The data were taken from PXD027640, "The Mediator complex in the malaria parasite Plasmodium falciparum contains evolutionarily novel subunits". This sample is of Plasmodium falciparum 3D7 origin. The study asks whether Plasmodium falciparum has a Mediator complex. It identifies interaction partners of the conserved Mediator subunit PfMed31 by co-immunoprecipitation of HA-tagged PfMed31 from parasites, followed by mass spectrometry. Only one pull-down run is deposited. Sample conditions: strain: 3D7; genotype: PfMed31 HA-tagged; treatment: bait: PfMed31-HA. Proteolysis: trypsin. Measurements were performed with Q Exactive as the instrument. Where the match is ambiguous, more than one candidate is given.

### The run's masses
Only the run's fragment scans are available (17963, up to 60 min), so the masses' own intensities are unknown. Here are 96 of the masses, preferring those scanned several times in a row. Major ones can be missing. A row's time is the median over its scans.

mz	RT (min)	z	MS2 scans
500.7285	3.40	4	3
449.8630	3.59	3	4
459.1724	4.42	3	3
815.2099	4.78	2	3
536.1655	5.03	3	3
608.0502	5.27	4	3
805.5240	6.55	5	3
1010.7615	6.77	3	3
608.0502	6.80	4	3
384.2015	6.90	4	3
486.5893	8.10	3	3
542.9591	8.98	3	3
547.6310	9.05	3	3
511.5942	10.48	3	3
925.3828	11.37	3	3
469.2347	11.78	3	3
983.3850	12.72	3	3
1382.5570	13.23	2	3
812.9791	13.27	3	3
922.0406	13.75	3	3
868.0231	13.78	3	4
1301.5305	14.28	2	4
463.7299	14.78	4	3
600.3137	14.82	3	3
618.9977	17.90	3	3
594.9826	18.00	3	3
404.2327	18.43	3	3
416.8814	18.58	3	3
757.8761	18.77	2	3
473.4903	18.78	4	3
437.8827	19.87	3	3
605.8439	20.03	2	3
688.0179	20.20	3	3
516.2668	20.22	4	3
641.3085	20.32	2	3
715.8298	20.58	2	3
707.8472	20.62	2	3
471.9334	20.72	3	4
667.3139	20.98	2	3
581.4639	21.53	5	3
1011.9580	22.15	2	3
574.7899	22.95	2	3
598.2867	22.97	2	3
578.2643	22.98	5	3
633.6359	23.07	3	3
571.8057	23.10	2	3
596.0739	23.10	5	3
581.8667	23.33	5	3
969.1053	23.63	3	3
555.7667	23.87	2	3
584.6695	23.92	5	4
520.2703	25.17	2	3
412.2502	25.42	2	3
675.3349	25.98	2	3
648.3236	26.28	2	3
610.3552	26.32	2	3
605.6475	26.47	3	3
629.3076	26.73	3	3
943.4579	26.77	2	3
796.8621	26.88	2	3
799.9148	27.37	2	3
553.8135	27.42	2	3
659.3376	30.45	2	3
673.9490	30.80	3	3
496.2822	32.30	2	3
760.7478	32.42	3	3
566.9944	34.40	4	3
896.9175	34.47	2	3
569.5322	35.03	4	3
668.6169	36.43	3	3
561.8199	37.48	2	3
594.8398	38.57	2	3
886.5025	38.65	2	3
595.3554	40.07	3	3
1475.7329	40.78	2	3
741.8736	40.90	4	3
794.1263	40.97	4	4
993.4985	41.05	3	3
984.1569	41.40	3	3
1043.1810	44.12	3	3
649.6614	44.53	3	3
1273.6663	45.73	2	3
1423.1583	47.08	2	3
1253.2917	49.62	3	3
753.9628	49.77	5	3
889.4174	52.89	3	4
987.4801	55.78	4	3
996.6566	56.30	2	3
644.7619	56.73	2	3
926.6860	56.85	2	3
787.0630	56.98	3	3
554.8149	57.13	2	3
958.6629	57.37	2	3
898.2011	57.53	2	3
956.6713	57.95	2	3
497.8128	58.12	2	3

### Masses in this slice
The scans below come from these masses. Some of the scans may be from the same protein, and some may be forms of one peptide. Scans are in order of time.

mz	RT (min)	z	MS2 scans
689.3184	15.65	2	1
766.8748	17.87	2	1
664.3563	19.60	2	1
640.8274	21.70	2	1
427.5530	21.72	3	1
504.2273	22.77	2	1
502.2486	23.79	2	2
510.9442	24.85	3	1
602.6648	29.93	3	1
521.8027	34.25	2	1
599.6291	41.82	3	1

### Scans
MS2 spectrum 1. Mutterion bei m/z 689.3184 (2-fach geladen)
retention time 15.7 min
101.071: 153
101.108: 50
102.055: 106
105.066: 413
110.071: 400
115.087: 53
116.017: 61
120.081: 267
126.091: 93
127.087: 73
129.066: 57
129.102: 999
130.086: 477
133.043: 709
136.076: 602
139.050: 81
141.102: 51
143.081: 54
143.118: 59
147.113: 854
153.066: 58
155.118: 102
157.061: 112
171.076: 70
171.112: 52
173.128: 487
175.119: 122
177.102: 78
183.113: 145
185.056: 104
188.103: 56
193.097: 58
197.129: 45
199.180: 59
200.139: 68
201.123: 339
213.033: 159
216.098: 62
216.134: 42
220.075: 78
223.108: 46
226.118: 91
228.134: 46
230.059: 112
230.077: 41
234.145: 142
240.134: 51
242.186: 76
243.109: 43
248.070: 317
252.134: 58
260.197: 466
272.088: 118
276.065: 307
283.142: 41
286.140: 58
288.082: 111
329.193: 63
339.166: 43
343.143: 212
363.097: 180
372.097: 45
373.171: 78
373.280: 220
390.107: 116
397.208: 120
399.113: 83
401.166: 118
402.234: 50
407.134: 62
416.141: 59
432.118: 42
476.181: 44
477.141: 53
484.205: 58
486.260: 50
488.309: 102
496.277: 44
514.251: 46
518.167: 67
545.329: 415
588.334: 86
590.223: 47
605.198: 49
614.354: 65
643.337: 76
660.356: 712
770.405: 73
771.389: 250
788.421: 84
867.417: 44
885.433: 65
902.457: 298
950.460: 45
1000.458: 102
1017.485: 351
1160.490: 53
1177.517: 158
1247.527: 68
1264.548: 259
Marked peaks: Q immonium at 101.07 | K immonium at 101.11 | y1-H2O at 129.10 | y1-NH3 at 130.09 | C(cam) immonium at 133.04 | y1 at 147.11 | a2 at 173.13 | b2-H2O at 183.11 | b2 at 201.12 | int. SC[Carbamidomethyl]-CO at 220.08 | int. SC[Carbamidomethyl]-H2O at 230.06 | int. DN at 230.08 | y2-H2O at 242.19 | int. NQ at 243.11 | int. SC[Carbamidomethyl] at 248.07 | y2 at 260.20 | int. C[Carbamidomethyl]D at 276.07 | int. GDI at 286.14 | int. N[Deamidated]GD at 288.08 | b3-H2O at 343.14 | int. SC[Carbamidomethyl]D at 363.10 | y3 at 373.28 | int. C[Carbamidomethyl]DN at 390.11 | int. N[Deamidated]GDI at 401.17 | int. QN[Deamidated]GD at 416.14 | b4 at 476.18 | int. SC[Carbamidomethyl]DN at 477.14 | y4 at 488.31 | int. C[Carbamidomethyl]DNQ at 518.17 | y5 at 545.33 | b5 at 590.22 | y6 at 660.36 | y7-H2O at 770.41 | y7-NH3 at 771.39 | y7 at 788.42 | y8-NH3 at 885.43 | y8 at 902.46 | y9-NH3 at 1000.46 | y9 at 1017.49 | y10-NH3 at 1160.49 | y10 at 1177.52 | y11-NH3 at 1247.53 | y11 at 1264.55
Peptide candidates:
1) ISC[Carbamidomethyl]DNQN[Deamidated]GDILK - confident
From: Nucleolar preribosomal GTPase, putative (PF3D7_0528800, Q8I3H9)

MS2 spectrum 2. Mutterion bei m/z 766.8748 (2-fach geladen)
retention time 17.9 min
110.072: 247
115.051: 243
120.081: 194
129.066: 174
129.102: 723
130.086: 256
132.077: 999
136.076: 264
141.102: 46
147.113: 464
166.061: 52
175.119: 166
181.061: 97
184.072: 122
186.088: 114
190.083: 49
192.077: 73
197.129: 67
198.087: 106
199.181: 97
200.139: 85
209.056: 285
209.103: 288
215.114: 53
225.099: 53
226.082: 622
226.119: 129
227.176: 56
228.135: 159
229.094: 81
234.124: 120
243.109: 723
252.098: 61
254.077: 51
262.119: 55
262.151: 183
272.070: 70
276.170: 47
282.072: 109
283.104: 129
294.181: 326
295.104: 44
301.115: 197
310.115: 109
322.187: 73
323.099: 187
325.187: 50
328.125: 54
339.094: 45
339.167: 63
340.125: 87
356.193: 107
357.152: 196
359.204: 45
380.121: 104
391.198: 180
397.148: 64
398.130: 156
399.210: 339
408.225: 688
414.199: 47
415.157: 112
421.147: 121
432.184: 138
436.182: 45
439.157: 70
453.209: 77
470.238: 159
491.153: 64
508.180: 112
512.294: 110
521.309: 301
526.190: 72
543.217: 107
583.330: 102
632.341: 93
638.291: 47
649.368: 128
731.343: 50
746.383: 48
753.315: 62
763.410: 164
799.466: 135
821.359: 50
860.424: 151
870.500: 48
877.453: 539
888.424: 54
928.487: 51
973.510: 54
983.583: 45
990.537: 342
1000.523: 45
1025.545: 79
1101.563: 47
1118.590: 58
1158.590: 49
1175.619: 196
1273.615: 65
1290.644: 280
Marked peaks: F immonium at 120.08 | y1-H2O at 129.10 | y1-NH3 at 130.09 | y1 at 147.11 | int. GQ at 186.09 | int. IN-CO at 200.14 | a2 at 215.11 | b2-H2O at 225.10 | b2-NH3 at 226.08 | int. IN at 228.14 | int. NN at 229.09 | int. NF-CO at 234.12 | b2 at 243.11 | int. NF at 262.12 | y2-H2O at 276.17 | y2 at 294.18 | int. QDG at 301.12 | b3-H2O at 340.13 | int. QIN at 356.19 | int. NNQ at 357.15 | y3-NH3 at 391.20 | b4-H2O at 397.15 | b4-NH3 at 398.13 | y3 at 408.23 | int. DGQI at 414.20 | b4 at 415.16 | int. QINN at 470.24 | y4 at 521.31 | b5-NH3 at 526.19 | b5 at 543.22 | y5-NH3 at 632.34 | b6-H2O at 638.29 | y5 at 649.37 | y6-NH3 at 746.38 | b7-NH3 at 753.32 | y6 at 763.41 | y7-NH3 at 860.42 | y7 at 877.45 | y8-NH3 at 973.51 | y8 at 990.54 | y9-NH3 at 1101.56 | y9 at 1118.59 | y10-NH3 at 1158.59 | y10 at 1175.62 | y11-NH3 at 1273.62 | y11 at 1290.64
Peptide candidates:
1) NQDGQINNQINFK - confident
From: Nucleolar preribosomal GTPase, putative (PF3D7_0528800, Q8I3H9)

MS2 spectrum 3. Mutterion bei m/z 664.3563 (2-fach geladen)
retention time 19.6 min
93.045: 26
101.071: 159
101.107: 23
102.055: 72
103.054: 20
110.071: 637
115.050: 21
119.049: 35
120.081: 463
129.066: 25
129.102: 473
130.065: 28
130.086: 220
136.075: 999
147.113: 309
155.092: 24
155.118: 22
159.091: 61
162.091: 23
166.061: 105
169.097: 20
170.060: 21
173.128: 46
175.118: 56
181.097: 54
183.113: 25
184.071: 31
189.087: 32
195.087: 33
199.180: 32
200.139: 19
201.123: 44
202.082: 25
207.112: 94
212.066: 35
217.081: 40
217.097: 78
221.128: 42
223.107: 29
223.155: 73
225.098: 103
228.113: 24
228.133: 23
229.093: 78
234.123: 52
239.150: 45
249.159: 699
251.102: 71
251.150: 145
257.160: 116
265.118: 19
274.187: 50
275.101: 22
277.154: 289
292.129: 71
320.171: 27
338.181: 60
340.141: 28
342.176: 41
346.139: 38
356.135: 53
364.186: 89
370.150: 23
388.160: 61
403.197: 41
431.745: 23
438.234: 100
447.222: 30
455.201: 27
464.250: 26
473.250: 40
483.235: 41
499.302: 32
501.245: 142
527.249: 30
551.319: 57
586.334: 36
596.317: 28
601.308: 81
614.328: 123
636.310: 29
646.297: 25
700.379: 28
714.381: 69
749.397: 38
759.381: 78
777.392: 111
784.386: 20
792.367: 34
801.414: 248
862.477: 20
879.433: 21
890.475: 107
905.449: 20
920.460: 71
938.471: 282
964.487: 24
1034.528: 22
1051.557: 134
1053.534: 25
Marked peaks: Q immonium at 101.07 | K immonium at 101.11 | H immonium at 110.07 | y1-H2O at 129.10 | y1-NH3 at 130.09 | Y immonium at 136.08 | y1 at 147.11 | int. SY-CO at 223.11 | int. IH-CO at 223.16 | int. HS at 225.10 | a2 at 249.16 | int. SY at 251.10 | int. IH at 251.15 | y2-H2O at 257.16 | b2 at 277.15 | int. YQ at 292.13 | int. IHS-H2O at 320.17 | int. IHS at 338.18 | int. SYL at 364.19 | int. HSY-H2O at 370.15 | int. HSY at 388.16 | y3 at 438.23 | int. IHSY at 501.25 | int. SYLY at 527.25 | y4 at 551.32 | a5 at 586.33 | b5-H2O at 596.32 | b5 at 614.33 | y5 at 714.38 | a6 at 749.40 | b6-H2O at 759.38 | b6 at 777.39 | y6-NH3 at 784.39 | y6 at 801.41 | a7 at 862.48 | b7 at 890.48 | y7-H2O at 920.46 | y7 at 938.47 | y8-NH3 at 1034.53 | y8 at 1051.56 | b8 at 1053.53
Peptide candidates:
1) YIIHSYLYQK - confident
From: Nucleolar preribosomal GTPase, putative (PF3D7_0528800, Q8I3H9)

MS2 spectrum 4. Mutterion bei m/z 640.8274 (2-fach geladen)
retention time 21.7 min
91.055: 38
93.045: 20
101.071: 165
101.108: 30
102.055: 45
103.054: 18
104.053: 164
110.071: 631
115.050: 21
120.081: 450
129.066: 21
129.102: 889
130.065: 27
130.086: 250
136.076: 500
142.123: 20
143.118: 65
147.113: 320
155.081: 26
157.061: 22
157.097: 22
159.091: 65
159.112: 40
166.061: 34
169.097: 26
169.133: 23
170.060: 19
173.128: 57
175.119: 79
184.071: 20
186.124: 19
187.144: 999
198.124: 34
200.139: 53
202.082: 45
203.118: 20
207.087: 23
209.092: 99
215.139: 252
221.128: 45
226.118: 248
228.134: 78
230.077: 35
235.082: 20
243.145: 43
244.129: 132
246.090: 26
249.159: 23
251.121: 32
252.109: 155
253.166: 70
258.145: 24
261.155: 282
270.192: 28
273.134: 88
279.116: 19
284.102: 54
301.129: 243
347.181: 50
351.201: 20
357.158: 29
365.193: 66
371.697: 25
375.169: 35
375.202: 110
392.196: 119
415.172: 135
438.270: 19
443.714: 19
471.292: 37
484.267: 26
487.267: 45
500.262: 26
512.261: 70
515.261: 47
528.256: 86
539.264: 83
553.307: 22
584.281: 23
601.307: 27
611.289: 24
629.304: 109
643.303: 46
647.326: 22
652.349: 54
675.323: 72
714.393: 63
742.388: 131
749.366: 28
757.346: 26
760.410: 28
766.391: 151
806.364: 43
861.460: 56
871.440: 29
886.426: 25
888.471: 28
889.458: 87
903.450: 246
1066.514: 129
Marked peaks: K immonium at 101.11 | M immonium at 104.05 | H immonium at 110.07 | F immonium at 120.08 | y1-H2O at 129.10 | y1-NH3 at 130.09 | Y immonium at 136.08 | y1 at 147.11 | a2 at 187.14 | int. NL-CO at 200.14 | b2 at 215.14 | int. NL at 228.13 | y2-H2O at 243.15 | y2-NH3 at 244.13 | int. MN at 246.09 | int. FM-CO at 251.12 | int. HN at 252.11 | y2 at 261.16 | int. YH-CO at 273.13 | int. FM at 279.12 | int. YH at 301.13 | int. HNL at 365.19 | b6++ at 371.70 | y3-NH3 at 375.17 | int. NLF at 375.20 | y3 at 392.20 | int. YHN at 415.17 | y7-NH3++ at 443.71 | a4 at 487.27 | int. HNLF at 512.26 | b4 at 515.26 | int. LYHN at 528.26 | y4 at 539.26 | a5 at 601.31 | b5-H2O at 611.29 | b5 at 629.30 | y5 at 652.35 | a6 at 714.39 | b6 at 742.39 | y6-NH3 at 749.37 | y6 at 766.39 | a7 at 861.46 | b7-H2O at 871.44 | y7-NH3 at 886.43 | b7 at 889.46 | y7 at 903.45 | y8 at 1066.51
Peptide candidates:
1) TLYHNLFMNK - confident
From: Nucleolar preribosomal GTPase, putative (PF3D7_0528800, Q8I3H9)

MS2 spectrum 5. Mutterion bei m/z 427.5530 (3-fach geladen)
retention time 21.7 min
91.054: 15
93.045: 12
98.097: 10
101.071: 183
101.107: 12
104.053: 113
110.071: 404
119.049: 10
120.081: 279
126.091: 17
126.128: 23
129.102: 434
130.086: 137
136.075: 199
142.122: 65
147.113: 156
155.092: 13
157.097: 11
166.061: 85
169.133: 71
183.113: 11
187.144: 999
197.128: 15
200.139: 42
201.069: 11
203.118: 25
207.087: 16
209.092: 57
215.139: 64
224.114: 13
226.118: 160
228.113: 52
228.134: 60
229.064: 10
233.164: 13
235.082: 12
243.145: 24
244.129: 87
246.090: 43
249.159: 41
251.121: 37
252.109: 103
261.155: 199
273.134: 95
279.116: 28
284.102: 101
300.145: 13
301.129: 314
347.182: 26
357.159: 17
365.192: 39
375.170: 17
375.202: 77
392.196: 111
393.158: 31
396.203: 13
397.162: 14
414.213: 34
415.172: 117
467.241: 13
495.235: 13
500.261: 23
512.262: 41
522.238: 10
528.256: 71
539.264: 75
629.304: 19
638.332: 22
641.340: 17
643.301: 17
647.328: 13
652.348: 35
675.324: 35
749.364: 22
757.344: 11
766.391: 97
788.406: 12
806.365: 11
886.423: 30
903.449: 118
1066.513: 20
The same neutral mass as scan 4, at another charge and at about the same time. The peaks in common include scan 4's y1, y2, y3, y4, y5, y6, y7 and y8.
Marked peaks: K immonium at 101.11 | M immonium at 104.05 | H immonium at 110.07 | F immonium at 120.08 | y1-H2O at 129.10 | y1-NH3 at 130.09 | Y immonium at 136.08 | y1 at 147.11 | a2 at 187.14 | b2-H2O at 197.13 | int. NL-CO at 200.14 | b2 at 215.14 | int. HN-CO at 224.11 | int. NL at 228.13 | y2-H2O at 243.15 | y2-NH3 at 244.13 | int. MN at 246.09 | int. FM-CO at 251.12 | int. HN at 252.11 | y2 at 261.16 | int. YH-CO at 273.13 | int. FM at 279.12 | int. YH at 301.13 | int. HNL at 365.19 | y3-NH3 at 375.17 | int. NLF at 375.20 | y3 at 392.20 | int. FMN at 393.16 | int. LYH at 414.21 | int. YHN at 415.17 | int. HNLF at 512.26 | y4-NH3 at 522.24 | int. LYHN at 528.26 | y4 at 539.26 | b5 at 629.30 | y5 at 652.35 | y6-NH3 at 749.36 | y6 at 766.39 | y7-NH3 at 886.42 | y7 at 903.45 | y8 at 1066.51
Peptide candidates:
1) TLYHNLFMNK - confident
From: Nucleolar preribosomal GTPase, putative (PF3D7_0528800, Q8I3H9)

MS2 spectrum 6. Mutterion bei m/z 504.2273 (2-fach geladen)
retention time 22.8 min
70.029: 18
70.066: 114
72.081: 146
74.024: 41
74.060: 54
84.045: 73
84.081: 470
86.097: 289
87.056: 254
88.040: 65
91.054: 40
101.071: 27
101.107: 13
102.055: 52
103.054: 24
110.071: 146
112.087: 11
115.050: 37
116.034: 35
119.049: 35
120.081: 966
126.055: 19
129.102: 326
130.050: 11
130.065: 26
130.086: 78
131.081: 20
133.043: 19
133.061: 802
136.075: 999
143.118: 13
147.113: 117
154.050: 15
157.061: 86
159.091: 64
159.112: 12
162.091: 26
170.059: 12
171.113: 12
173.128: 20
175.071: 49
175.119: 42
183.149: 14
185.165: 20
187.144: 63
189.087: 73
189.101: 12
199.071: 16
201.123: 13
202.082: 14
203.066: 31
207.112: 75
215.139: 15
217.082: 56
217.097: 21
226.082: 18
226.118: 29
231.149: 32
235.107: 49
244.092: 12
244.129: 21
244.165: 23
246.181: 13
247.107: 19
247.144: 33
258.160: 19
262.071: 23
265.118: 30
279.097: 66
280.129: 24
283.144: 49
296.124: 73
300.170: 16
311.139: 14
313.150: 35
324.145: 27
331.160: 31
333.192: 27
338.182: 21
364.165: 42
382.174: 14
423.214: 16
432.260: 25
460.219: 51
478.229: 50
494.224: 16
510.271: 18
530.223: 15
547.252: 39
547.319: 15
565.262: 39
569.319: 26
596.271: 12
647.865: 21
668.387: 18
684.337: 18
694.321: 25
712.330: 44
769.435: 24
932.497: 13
Marked peaks: K-NH3 immonium at 84.08 | N immonium at 87.06 | D immonium at 88.04 | K immonium at 101.11 | y1-H2O at 115.05 | y1-NH3 at 116.03 | F immonium at 120.08 | y1 at 133.06 | Y immonium at 136.08 | a2 at 175.07 | b2 at 203.07 | int. FS-CO at 207.11 | int. FS-H2O at 217.10 | int. FS at 235.11 | int. DK at 244.13 | y2-NH3 at 279.10 | int. FY-CO at 283.14 | y2 at 296.12 | int. FY at 311.14 | b3-H2O at 313.15 | b3 at 331.16 | int. FSF-H2O at 364.17 | int. FSF at 382.17 | b4-H2O at 460.22 | b4 at 478.23 | int. KFSF at 510.27 | y4 at 530.22 | b5-H2O at 547.25 | b5 at 565.26 | a6 at 684.34 | b6-H2O at 694.32 | b6 at 712.33
Peptide candidates:
1) SDKFSFYN - confident
From: Nucleolar preribosomal GTPase, putative (PF3D7_0528800, Q8I3H9)

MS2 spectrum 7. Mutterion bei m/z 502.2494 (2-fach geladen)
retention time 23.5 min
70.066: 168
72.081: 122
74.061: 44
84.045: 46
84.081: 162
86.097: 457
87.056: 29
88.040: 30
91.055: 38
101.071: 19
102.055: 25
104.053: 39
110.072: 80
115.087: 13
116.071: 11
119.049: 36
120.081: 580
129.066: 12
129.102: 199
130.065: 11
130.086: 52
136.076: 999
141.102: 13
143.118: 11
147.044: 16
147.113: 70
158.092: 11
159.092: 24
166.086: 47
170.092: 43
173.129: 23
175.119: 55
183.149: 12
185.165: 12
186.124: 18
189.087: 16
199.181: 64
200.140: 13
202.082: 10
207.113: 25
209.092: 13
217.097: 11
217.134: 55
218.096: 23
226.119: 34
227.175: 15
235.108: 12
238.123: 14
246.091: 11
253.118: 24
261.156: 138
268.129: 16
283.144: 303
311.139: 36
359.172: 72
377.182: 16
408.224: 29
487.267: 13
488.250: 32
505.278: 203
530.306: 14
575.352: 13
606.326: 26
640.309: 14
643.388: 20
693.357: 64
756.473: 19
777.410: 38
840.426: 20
Marked peaks: P immonium at 70.07 | T immonium at 74.06 | K-NH3 immonium at 84.08 | N immonium at 87.06 | F immonium at 120.08 | y1-H2O at 129.10 | y1-NH3 at 130.09 | Y immonium at 136.08 | y1 at 147.11 | int. ST at 189.09 | int. FS-CO at 207.11 | int. FS-H2O at 217.10 | int. FS at 235.11 | y2 at 261.16 | a2 at 283.14 | b2 at 311.14 | int. PFN at 359.17 | y3 at 408.22 | y4-H2O at 487.27 | y4-NH3 at 488.25 | y4 at 505.28 | y5 at 606.33 | y6 at 693.36 | y7 at 840.43
Peptide candidates:
1) YFSTPFNK - confident
From: Nucleolar preribosomal GTPase, putative (PF3D7_0528800, Q8I3H9)

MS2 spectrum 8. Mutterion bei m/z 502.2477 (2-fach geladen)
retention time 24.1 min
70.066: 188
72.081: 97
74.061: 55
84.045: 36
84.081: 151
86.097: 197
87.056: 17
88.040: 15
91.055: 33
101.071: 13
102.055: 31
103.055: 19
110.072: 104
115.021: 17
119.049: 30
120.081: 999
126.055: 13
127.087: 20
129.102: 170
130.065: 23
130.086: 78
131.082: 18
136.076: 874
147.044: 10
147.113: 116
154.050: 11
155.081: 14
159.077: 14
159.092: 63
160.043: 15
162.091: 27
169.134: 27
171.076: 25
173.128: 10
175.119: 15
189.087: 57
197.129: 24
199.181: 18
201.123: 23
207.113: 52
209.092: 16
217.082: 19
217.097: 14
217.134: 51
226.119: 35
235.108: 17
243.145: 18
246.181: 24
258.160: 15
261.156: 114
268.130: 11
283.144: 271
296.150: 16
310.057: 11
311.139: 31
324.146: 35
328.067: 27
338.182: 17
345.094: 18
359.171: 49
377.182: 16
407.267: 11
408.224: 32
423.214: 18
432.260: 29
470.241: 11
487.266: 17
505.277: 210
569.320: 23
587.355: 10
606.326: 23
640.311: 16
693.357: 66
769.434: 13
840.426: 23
The same precursor as scan 7. The peaks in common include that scan's b2, y1, y2, y3, y4, y5, y6 and y7.
Marked peaks: P immonium at 70.07 | T immonium at 74.06 | K-NH3 immonium at 84.08 | N immonium at 87.06 | F immonium at 120.08 | y1-H2O at 129.10 | y1-NH3 at 130.09 | Y immonium at 136.08 | y1 at 147.11 | int. ST-H2O at 171.08 | int. ST at 189.09 | int. FS-CO at 207.11 | int. FS-H2O at 217.10 | int. FS at 235.11 | y2-H2O at 243.15 | y2 at 261.16 | a2 at 283.14 | b2 at 311.14 | int. PFN at 359.17 | y3 at 408.22 | y4-H2O at 487.27 | y4 at 505.28 | y5 at 606.33 | y6 at 693.36 | y7 at 840.43
Peptide candidates:
1) YFSTPFNK - confident
From: Nucleolar preribosomal GTPase, putative (PF3D7_0528800, Q8I3H9)

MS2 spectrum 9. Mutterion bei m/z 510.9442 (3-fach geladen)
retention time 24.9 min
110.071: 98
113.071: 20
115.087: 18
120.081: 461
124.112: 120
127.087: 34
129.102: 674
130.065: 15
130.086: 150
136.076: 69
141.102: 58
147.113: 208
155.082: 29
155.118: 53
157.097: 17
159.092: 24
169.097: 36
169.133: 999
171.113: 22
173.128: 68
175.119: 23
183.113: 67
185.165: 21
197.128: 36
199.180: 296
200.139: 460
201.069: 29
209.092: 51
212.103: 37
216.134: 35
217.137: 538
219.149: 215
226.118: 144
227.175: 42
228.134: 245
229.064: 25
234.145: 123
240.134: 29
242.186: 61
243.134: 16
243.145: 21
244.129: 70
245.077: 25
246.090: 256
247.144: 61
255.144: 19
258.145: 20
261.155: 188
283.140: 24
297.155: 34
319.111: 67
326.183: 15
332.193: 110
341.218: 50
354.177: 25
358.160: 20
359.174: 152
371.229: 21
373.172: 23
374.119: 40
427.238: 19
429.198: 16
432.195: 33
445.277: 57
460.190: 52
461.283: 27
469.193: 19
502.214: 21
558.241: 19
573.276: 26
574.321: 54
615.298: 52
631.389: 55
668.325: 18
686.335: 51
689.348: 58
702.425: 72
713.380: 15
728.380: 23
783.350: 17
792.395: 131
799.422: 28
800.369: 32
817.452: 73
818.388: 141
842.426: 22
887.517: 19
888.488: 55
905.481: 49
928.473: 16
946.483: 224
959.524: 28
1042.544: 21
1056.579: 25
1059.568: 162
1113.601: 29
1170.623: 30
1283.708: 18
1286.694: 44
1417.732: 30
Marked peaks: y1-H2O at 129.10 | y1-NH3 at 130.09 | y1 at 147.11 | a2 at 217.14 | y2-H2O at 243.15 | y2-NH3 at 244.13 | y2 at 261.16 | y3 at 332.19 | int. NII at 341.22 | int. DEL at 358.16 | b3 at 359.17 | int. IKE at 371.23 | int. KED at 373.17 | int. EDE at 374.12 | int. DELA at 429.20 | y4 at 445.28 | int. KEDE at 502.21 | y5 at 574.32 | y6 at 689.35 | y7 at 818.39 | y8-H2O at 928.47 | y8 at 946.48 | y9-NH3 at 1042.54 | y9 at 1059.57 | y11 at 1286.69 | y12 at 1417.73
Peptide candidates:
1) LMNIIKEDELANK - confident
From: Nucleolar preribosomal GTPase, putative (PF3D7_0528800, Q8I3H9)

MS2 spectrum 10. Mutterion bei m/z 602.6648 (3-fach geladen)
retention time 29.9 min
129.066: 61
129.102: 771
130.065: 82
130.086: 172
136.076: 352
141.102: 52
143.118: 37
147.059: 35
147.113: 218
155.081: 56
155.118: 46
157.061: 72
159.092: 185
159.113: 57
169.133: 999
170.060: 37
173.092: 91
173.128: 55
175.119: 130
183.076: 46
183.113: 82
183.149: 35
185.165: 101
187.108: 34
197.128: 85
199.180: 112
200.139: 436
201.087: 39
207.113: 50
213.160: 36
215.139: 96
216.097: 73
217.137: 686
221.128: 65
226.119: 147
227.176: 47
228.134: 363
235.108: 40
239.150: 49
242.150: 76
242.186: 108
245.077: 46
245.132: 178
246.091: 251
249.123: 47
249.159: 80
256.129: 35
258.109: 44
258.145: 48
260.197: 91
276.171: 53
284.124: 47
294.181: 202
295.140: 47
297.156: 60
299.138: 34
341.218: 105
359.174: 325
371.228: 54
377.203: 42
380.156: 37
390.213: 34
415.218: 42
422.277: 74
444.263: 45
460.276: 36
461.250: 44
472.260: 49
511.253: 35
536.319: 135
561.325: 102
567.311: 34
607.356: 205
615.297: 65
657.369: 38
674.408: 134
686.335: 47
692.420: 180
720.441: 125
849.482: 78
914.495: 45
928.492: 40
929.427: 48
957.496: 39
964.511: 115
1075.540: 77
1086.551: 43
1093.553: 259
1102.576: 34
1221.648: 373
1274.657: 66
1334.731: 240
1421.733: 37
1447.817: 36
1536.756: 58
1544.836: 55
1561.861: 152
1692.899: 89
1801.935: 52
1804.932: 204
Relative to scan 9, the neutral mass is about 275.16 Da heavier. Shared peaks include scan 9's b3 and y1. Shifted by that mass: scan 9's y2 to 536.32 (y4 here), y3 to 607.36 (y5 here), y4 to 720.44 (y6 here), y5 to 849.48 (y7 here), y6 to 964.51 (y8 here).
Marked peaks: y1-H2O at 129.10 | y1-NH3 at 130.09 | y1 at 147.11 | a2 at 217.14 | b2 at 245.13 | y2-H2O at 276.17 | y2 at 294.18 | int. NII at 341.22 | b3 at 359.17 | int. IKE at 371.23 | int. NKF at 390.21 | y3 at 422.28 | a4 at 444.26 | int. ANKF at 461.25 | b4 at 472.26 | y4 at 536.32 | y5 at 607.36 | y6 at 720.44 | y7 at 849.48 | y8 at 964.51 | y9-H2O at 1075.54 | b9 at 1086.55 | y9 at 1093.55 | y10 at 1221.65 | y11 at 1334.73 | y12 at 1447.82 | y13-NH3 at 1544.84 | y13 at 1561.86 | y14 at 1692.90
Peptide candidates:
1) LMNIIKEDELANKFK - confident
From: Nucleolar preribosomal GTPase, putative (PF3D7_0528800, Q8I3H9)

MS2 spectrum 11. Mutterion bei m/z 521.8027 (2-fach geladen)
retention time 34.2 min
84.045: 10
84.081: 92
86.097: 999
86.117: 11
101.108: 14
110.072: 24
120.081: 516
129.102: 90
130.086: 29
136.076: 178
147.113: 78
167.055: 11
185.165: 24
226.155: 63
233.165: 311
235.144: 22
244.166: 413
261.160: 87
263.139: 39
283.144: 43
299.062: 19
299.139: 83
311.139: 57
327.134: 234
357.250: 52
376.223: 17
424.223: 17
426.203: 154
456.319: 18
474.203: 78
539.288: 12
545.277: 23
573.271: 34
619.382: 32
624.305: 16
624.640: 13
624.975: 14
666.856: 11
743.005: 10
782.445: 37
Marked peaks: K-NH3 immonium at 84.08 | L/I immonium at 86.10 | K immonium at 101.11 | F immonium at 120.08 | y1-H2O at 129.10 | y1-NH3 at 130.09 | Y immonium at 136.08 | y1 at 147.11 | y2-H2O at 226.16 | a2 at 233.17 | int. YV-CO at 235.14 | y2 at 244.17 | b2 at 261.16 | int. YV at 263.14 | int. FY-CO at 283.14 | int. YY-CO at 299.14 | int. FY at 311.14 | int. YY at 327.13 | y3 at 357.25 | int. YVI at 376.22 | b3 at 424.22 | int. YYV at 426.20 | y4 at 456.32 | int. FYY at 474.20 | int. YYVI at 539.29 | int. FYYV at 573.27 | y5 at 619.38 | y6 at 782.45
Peptide candidates:
1) IFYYVIPK - confident
From: Nucleolar preribosomal GTPase, putative (PF3D7_0528800, Q8I3H9)

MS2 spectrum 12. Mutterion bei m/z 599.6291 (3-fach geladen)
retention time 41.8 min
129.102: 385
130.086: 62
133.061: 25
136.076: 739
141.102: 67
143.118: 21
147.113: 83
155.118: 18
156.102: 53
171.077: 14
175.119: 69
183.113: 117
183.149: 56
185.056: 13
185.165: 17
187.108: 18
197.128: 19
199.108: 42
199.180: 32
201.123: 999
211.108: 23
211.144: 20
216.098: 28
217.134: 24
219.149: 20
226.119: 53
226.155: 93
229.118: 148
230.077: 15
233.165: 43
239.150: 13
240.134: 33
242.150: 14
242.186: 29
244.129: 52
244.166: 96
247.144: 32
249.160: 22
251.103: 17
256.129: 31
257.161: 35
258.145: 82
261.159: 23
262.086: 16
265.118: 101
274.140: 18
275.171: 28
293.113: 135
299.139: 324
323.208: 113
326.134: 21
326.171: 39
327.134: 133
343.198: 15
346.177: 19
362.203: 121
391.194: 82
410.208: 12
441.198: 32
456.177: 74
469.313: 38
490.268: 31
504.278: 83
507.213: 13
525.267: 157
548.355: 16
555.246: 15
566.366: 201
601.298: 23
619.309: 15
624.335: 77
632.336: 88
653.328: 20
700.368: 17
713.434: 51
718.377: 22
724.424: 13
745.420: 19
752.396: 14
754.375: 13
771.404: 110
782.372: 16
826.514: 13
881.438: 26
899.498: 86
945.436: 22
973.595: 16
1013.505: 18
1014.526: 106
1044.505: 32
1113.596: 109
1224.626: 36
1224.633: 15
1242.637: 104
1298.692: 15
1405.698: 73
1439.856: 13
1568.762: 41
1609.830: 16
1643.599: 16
Marked peaks: y1-H2O at 129.10 | y1-NH3 at 130.09 | Y immonium at 136.08 | y1 at 147.11 | a2 at 201.12 | b2-H2O at 211.11 | int. SQ at 216.10 | int. FV-CO at 219.15 | b2 at 229.12 | int. DK at 244.13 | int. FV at 247.14 | int. YS at 251.10 | y2-H2O at 257.16 | y2-NH3 at 258.15 | int. YE-CO at 265.12 | y2 at 275.17 | int. YE at 293.11 | int. YY-CO at 299.14 | int. YY at 327.13 | int. VDK at 343.20 | y3 at 362.20 | int. FVY at 410.21 | int. YYE at 456.18 | int. VDKF at 490.27 | y4 at 525.27 | b4 at 555.25 | y5 at 624.34 | y6-NH3 at 754.38 | y6 at 771.40 | y7 at 899.50 | y8 at 1014.53 | y9 at 1113.60 | y10-H2O at 1224.63 | y10 at 1242.64 | y11 at 1405.70 | y12 at 1568.76
Peptide candidates:
1) DLYYEVDKFVYSQK - confident
From: Nucleolar preribosomal GTPase, putative (PF3D7_0528800, Q8I3H9)

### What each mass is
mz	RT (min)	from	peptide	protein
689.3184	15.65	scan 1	ISC[Carbamidomethyl]DNQN[Deamidated]GDILK	Nucleolar preribosomal GTPase, putative (Q8I3H9)
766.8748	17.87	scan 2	NQDGQINNQINFK	Nucleolar preribosomal GTPase, putative (Q8I3H9)
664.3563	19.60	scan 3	YIIHSYLYQK	Nucleolar preribosomal GTPase, putative (Q8I3H9)
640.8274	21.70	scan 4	TLYHNLFMNK	Nucleolar preribosomal GTPase, putative (Q8I3H9)
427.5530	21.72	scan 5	TLYHNLFMNK	Nucleolar preribosomal GTPase, putative (Q8I3H9)
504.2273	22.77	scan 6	SDKFSFYN	Nucleolar preribosomal GTPase, putative (Q8I3H9)
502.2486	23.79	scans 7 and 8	YFSTPFNK	Nucleolar preribosomal GTPase, putative (Q8I3H9)
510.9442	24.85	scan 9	LMNIIKEDELANK	Nucleolar preribosomal GTPase, putative (Q8I3H9)
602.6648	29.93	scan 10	LMNIIKEDELANKFK	Nucleolar preribosomal GTPase, putative (Q8I3H9)
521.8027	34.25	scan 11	IFYYVIPK	Nucleolar preribosomal GTPase, putative (Q8I3H9)
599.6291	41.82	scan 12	DLYYEVDKFVYSQK	Nucleolar preribosomal GTPase, putative (Q8I3H9)

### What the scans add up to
- Scans 1, 2, 3, 4, 5, 6, 7, 8, 9, 10, 11 and 12: 10 peptides of Nucleolar preribosomal GTPase, putative (PF3D7_0528800, Q8I3H9). These scans cover residues 401-415, 440-462, 466-483, 486-519 and 530-537 of its 537 residues.